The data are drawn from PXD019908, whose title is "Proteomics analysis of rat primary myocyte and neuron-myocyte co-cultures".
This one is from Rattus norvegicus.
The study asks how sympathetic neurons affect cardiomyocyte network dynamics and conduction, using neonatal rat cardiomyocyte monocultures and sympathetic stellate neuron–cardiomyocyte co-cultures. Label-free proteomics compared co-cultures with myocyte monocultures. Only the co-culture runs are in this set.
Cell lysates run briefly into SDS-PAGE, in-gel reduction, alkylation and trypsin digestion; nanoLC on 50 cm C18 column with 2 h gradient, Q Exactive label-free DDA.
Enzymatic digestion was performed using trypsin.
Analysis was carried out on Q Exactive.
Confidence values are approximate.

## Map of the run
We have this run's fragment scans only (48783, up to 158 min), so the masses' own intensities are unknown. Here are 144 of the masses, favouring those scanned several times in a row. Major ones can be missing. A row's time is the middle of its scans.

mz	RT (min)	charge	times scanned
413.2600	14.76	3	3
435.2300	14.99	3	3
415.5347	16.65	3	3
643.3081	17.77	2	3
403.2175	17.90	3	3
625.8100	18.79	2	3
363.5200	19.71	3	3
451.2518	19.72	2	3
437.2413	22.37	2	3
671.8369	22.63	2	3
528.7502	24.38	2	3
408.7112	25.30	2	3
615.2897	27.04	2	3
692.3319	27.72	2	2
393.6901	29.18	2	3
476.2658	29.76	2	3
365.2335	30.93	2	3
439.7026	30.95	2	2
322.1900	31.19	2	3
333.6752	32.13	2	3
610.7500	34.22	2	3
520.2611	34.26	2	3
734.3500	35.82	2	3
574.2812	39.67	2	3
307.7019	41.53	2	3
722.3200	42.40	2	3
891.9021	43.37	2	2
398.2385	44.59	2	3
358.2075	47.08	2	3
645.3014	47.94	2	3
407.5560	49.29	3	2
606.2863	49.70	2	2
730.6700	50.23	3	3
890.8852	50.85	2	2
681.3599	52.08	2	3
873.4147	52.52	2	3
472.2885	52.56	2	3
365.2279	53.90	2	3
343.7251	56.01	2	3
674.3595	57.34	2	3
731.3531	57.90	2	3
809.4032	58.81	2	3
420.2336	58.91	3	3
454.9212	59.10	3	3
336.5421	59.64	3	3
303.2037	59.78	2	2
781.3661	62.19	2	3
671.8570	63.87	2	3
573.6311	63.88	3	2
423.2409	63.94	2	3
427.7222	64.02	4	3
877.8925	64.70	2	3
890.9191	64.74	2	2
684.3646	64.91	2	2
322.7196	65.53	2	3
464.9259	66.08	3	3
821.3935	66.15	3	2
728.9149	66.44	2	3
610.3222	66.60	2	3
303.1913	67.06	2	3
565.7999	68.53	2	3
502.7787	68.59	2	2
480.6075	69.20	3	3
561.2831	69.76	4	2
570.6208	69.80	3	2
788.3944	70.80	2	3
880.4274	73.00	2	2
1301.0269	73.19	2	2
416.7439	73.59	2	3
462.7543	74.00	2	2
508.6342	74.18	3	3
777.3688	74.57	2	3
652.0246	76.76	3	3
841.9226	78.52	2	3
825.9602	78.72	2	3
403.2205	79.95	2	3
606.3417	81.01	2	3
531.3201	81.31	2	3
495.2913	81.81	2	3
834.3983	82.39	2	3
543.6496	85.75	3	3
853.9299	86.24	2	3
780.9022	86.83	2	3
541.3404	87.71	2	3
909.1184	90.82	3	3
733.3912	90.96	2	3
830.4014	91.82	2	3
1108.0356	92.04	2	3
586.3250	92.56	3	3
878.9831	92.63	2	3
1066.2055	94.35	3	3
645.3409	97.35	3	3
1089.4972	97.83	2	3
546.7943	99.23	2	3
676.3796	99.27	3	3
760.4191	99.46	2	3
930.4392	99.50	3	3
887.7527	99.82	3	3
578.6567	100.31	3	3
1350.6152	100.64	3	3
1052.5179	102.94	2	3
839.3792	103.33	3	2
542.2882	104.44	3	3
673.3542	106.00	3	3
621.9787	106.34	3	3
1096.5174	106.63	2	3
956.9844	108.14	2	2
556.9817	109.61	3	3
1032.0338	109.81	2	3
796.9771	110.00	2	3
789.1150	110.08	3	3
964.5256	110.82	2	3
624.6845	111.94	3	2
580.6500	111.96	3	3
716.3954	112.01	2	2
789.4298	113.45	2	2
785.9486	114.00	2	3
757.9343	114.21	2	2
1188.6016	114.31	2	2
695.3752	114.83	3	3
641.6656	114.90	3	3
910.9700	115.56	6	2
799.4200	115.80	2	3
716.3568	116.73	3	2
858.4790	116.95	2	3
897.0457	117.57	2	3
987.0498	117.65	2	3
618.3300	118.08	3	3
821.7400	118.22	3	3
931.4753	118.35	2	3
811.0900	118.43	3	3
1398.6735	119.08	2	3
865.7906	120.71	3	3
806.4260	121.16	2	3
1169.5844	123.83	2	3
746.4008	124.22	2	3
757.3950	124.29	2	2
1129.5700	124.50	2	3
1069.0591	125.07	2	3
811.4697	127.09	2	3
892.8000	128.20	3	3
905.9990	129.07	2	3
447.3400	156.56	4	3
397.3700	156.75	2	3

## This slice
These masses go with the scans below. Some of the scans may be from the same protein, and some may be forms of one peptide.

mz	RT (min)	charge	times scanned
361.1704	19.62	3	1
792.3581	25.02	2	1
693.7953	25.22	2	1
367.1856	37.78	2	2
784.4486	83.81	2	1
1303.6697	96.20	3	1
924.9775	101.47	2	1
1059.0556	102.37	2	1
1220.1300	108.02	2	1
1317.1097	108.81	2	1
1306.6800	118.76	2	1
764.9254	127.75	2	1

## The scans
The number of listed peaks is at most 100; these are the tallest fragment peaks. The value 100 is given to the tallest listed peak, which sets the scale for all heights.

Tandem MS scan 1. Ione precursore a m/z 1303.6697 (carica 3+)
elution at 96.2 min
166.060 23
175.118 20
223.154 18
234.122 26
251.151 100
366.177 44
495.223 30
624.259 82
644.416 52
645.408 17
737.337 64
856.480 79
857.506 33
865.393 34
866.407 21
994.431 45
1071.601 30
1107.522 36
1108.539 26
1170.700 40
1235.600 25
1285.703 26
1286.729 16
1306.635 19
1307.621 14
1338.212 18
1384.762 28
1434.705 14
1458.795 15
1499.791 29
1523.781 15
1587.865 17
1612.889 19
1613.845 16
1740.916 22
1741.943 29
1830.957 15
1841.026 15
Interpretation: LHDEEIQELQAQIQEQHVQIDVDVSKPDLTAALR (0.99)
Assigned peaks: y1 (175.118) | a2 (223.154) | b2 (251.151) | b3 (366.177) | b4 (495.223) | b5 (624.259) | y6 (644.416) | b6 (737.337) | y8 (856.480) | b7 (865.393) | b8 (994.431) | y10 (1071.601) | b9 (1107.522) | y11 (1170.700) | b10 (1235.600) | y12 (1285.703) | b11 (1306.635) | y13 (1384.762) | b12 (1434.705) | y14 (1499.791) | y15 (1612.889) | y16 (1740.916)

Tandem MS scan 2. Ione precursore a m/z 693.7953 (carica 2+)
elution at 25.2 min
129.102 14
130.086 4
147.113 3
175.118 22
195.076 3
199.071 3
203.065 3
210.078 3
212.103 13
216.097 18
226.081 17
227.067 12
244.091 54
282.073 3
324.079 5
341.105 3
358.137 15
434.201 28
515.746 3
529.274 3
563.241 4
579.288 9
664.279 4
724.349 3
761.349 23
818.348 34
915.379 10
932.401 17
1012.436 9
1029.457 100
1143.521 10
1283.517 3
Interpretation: NENPNGPTEGSDR (0.99)
Assigned peaks: y1 (175.118) | internal-SD (203.065) | internal-NP (212.103) | a2 (216.097) | b2-H2O (226.081) | b2-NH3 (227.067) | b2 (244.091) | b3-NH3 (341.105) | b3 (358.137) | y4 (434.201) | y5 (563.241) | y6 (664.279) | y7 (761.349) | y8 (818.348) | y9-NH3 (915.379) | y9 (932.401) | y10-NH3 (1012.436) | y10 (1029.457) | y11 (1143.521)

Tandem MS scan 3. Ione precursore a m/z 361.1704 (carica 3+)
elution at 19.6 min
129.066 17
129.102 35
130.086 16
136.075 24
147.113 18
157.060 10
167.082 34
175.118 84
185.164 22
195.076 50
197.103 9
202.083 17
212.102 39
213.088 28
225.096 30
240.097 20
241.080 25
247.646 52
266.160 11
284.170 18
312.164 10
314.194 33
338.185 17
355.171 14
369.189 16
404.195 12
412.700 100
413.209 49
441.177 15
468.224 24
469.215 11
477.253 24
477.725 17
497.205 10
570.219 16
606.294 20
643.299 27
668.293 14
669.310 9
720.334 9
Interpretation: QESNEYRR (0.99)
Assigned peaks: Y immonium (136.075) | y1 (175.118) | internal-SN (202.083) | b2-H2O (240.097) | b2-NH3 (241.080) | y3++ (247.646) | y4++ (312.164) | y2-NH3 (314.194) | precursor-H2O+++ (355.171) | y5++ (369.189) | y6-NH3++ (404.195) | y6++ (412.700) | b4-H2O (441.177) | y7-H2O++ (468.224) | y3-NH3 (477.253) | b5-H2O (570.219) | y4-NH3 (606.294) | y5-NH3 (720.334)

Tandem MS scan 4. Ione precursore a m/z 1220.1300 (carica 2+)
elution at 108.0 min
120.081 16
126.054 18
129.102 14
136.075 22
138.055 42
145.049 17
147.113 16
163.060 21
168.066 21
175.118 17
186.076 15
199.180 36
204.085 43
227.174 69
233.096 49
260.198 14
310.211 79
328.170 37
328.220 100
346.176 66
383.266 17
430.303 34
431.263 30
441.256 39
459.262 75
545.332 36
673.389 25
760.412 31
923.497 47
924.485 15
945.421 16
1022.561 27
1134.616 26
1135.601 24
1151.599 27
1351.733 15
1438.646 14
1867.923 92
Interpretation: IITMLPSSMNSIEVYSGAN(deam)GILK (0.99)
Assigned peaks: y1-H2O (129.102) | Y immonium (136.075) | y1 (147.113) | a2 (199.180) | b2 (227.174) | internal-TM (233.096) | y2 (260.198) | b3-H2O (310.211) | b3 (328.220) | y4 (430.303) | b4-H2O (441.256) | b4 (459.262) | y5 (545.332) | y7 (673.389) | y8 (760.412) | y9 (923.497) | y10 (1022.561) | y11 (1151.599) | y13 (1351.733) | y18 (1867.923)

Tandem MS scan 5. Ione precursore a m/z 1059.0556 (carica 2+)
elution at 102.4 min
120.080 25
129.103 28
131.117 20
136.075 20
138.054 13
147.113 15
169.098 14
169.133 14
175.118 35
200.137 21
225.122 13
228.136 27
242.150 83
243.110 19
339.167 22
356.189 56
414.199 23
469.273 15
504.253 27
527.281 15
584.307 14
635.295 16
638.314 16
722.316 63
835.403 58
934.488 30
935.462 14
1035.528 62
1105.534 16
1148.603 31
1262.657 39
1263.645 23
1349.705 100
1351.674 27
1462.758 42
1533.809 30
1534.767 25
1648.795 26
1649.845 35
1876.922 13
Interpretation: LQNLDALSNLTVLSMQSNR (0.99)
Assigned peaks: y1 (175.118) | internal-NL-CO (200.137) | b2-NH3 (225.122) | internal-NL (228.136) | b2 (242.150) | internal-QN (243.110) | b3-NH3 (339.167) | b3 (356.189) | internal-NLDA (414.199) | b4 (469.273) | y4 (504.253) | b5 (584.307) | y5 (635.295) | b6-NH3 (638.314) | y6 (722.316) | y7 (835.403) | y8 (934.488) | y9 (1035.528) | y10 (1148.603) | y11 (1262.657) | y12 (1349.705) | y13 (1462.758) | y14 (1533.809)

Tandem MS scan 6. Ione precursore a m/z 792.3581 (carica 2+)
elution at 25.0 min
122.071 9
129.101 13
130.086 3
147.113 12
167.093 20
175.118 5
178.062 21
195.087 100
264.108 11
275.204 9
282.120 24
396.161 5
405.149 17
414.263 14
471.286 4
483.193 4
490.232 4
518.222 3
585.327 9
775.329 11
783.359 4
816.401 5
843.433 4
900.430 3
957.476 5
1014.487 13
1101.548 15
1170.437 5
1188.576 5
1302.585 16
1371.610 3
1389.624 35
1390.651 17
Interpretation: GHSGGSSGGGGGGSGGGPGIK (0.99)
Assigned peaks: y1-H2O (129.101) | y1-NH3 (130.086) | y1 (147.113) | a2 (167.093) | b2 (195.087) | b3-H2O (264.108) | b3 (282.120) | b5 (396.161) | y4 (414.263) | y5 (471.286) | b6 (483.193) | y7 (585.327) | precursor-H2O++ (783.359) | y11 (843.433) | y13 (957.476) | y14 (1014.487) | y15 (1101.548) | b17 (1170.437) | y16 (1188.576) | y18 (1302.585) | y19-H2O (1371.610) | y19 (1389.624)

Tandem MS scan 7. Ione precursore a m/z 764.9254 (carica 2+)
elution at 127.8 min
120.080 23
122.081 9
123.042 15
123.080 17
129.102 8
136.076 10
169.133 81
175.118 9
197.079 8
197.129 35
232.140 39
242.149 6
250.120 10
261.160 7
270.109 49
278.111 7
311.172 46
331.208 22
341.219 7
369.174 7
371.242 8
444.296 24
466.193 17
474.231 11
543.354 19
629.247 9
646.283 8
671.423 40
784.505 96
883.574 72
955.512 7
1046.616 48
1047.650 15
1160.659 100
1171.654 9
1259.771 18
Interpretation: GDPVNYVLQVLVGR (0.99)
Assigned peaks: Y immonium (136.076) | internal-PV-CO (169.133) | y1 (175.118) | internal-PV (197.129) | y2 (232.140) | internal-LQ (242.149) | internal-NY-CO (250.120) | b3 (270.109) | internal-NY (278.111) | internal-PVN (311.172) | y3 (331.208) | internal-VLQ (341.219) | b4 (369.174) | y4 (444.296) | b5-NH3 (466.193) | internal-PVNY (474.231) | y5 (543.354) | b6-NH3 (629.247) | b6 (646.283) | y6 (671.423) | y7 (784.505) | y8 (883.574) | y9 (1046.616) | y10 (1160.659) | y11 (1259.771)

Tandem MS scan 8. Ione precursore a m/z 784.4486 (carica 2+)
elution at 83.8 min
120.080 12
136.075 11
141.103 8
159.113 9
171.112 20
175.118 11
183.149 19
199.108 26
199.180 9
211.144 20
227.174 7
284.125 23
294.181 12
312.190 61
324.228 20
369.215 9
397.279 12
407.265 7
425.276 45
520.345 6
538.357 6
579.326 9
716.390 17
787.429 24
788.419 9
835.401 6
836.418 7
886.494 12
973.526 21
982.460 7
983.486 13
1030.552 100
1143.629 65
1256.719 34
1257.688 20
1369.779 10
Interpretation: TPILLGSVAHQIYR (0.99)
Assigned peaks: Y immonium (136.075) | a2 (171.112) | y1 (175.118) | internal-PI-CO (183.149) | b2 (199.108) | internal-IL-CO (199.180) | internal-PI (211.144) | internal-IL (227.174) | b3-H2O (294.181) | b3 (312.190) | internal-PIL (324.228) | a4 (397.279) | b4-H2O (407.265) | b4 (425.276) | b5-H2O (520.345) | b5 (538.357) | y4 (579.326) | y5 (716.390) | y6 (787.429) | y7 (886.494) | y8 (973.526) | y9 (1030.552) | y10 (1143.629) | y11 (1256.719) | y12 (1369.779)

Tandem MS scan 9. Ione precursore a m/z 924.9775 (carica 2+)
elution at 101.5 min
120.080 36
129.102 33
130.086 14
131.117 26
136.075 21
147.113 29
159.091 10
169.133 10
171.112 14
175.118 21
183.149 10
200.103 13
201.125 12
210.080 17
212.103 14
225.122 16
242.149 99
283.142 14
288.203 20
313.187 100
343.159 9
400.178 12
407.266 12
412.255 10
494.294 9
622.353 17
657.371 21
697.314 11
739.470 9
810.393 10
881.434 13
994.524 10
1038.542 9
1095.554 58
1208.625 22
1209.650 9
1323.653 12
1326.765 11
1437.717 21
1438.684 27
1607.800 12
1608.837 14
Interpretation: IQAVNDIGDGPFSQFIK (0.99)
Assigned peaks: F immonium (120.080) | y1-H2O (129.102) | y1-NH3 (130.086) | y1 (147.113) | internal-AV (171.112) | internal-QA (200.103) | b2-NH3 (225.122) | b2 (242.149) | b3 (313.187) | internal-NDI (343.159) | y3 (407.266) | b4 (412.255) | y5 (622.353) | y10 (1095.554) | y11 (1208.625) | y12 (1323.653) | y15 (1607.800)

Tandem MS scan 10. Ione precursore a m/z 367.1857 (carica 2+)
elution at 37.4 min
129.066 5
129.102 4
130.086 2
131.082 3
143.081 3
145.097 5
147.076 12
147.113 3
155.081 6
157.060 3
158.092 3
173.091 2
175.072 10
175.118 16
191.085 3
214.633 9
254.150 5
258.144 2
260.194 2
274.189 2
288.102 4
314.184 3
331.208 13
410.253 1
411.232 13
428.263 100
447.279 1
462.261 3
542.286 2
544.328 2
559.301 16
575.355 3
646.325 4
Interpretation: SSMPGVR (0.99)
Assigned peaks: a2 (147.076) | internal-PG (155.081) | b2-H2O (157.060) | y1-NH3 (158.092) | b2 (175.072) | y1 (175.118) | y4++ (214.633) | internal-PGV (254.150) | y2 (274.189) | b3-H2O (288.102) | y3-NH3 (314.184) | y3 (331.208) | y4-H2O (410.253) | y4-NH3 (411.232) | y4 (428.263) | y5-NH3 (542.286) | y5 (559.301) | y6 (646.325)

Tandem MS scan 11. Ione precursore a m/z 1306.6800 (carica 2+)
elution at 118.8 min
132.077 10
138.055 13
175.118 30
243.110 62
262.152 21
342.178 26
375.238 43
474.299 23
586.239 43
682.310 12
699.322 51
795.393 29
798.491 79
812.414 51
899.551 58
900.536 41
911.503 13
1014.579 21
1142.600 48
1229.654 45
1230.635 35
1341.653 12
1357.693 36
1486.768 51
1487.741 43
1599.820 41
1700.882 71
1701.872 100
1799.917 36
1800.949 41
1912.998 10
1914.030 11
Interpretation: NQVEDLLVTLEQSGADTPQVVLSR at M+1 (0.99)
Assigned peaks: y1 (175.118) | b2 (243.110) | y2 (262.152) | b3 (342.178) | y3 (375.238) | y4 (474.299) | b5 (586.239) | b6-NH3 (682.310) | b6 (699.322) | b7-NH3 (795.393) | y7 (798.491) | b7 (812.414) | y11 (1142.600) | y12 (1229.654) | y13 (1357.693) | y14 (1486.768) | y15 (1599.820) | y16 (1700.882) | y16 M+1 (1701.872) | y17 (1799.917) | y18 (1912.998)

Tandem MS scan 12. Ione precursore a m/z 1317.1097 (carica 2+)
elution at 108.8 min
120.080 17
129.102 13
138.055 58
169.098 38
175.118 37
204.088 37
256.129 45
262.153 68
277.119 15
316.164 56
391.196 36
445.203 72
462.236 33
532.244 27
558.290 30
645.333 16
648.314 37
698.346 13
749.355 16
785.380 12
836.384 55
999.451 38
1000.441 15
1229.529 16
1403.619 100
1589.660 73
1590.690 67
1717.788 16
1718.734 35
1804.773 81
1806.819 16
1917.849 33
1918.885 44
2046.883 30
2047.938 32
Interpretation: ALSPAFELSQWSSTEYSTWAESR (0.99)
Assigned peaks: F immonium (120.080) | internal-PA (169.098) | y1 (175.118) | internal-SPA (256.129) | y2 (262.153) | internal-FE (277.119) | internal-PAF (316.164) | y3 (391.196) | y4-NH3 (445.203) | y4 (462.236) | internal-PAFEL (558.290) | y5 (648.314) | b7-H2O (698.346) | y6 (749.355) | y7 (836.384) | y8 (999.451) | y10 (1229.529) | y12 (1403.619) | y13 (1589.660) | y15 (1804.773) | y16 (1917.849) | y17 (2046.883)

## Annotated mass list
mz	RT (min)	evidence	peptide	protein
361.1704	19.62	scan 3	QESNEYRR	Vim
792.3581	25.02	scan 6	GHSGGSSGGGGGGSGGGPGIK	Fndc3b
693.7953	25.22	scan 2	NENPNGPTEGSDR	Lpar1
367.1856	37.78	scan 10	SSMPGVR	Vim
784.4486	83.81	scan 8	TPILLGSVAHQIYR	Hibadh
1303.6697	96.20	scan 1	LHDEEIQELQAQIQEQHVQIDVDVSKPDLTAALR	Vim
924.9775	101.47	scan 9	IQAVNDIGDGPFSQFIK	Fndc3b
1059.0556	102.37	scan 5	LQNLDALSNLTVLSMQSNR	Ppp1r7
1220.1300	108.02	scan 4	IITMLPSSMNSIEVYSGAN(deam)GILK	Hibadh
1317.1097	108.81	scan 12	ALSPAFELSQWSSTEYSTWAESR	Ncstn
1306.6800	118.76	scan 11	NQVEDLLVTLEQSGADTPQVVLSR at M+1	Ncstn
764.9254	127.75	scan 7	GDPVNYVLQVLVGR	Fndc3b

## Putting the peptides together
- Scans 1, 3 and 10: 3 peptides of Vimentin (Vim, P31000). These scans cover residues 72-78, 237-270 and 314-321 of its 466 residues.
- Scans 4 and 8: 2 peptides of 3-hydroxyisobutyrate dehydrogenase, mitochondrial (Hibadh, P29266). These scans cover residues 98-120 and 297-310 of its 335 residues.
- Scans 6, 7 and 9: 3 peptides of Fibronectin type III domain containing 3B (Fndc3b, A0ABK0LL52). These scans cover residues 228-248, 938-954 and 1085-1098 of its 1207 residues.
- Scans 11 and 12: 2 peptides of Nicastrin (Ncstn, Q8CGU6). These scans cover residues 391-414 and 629-651 of its 708 residues.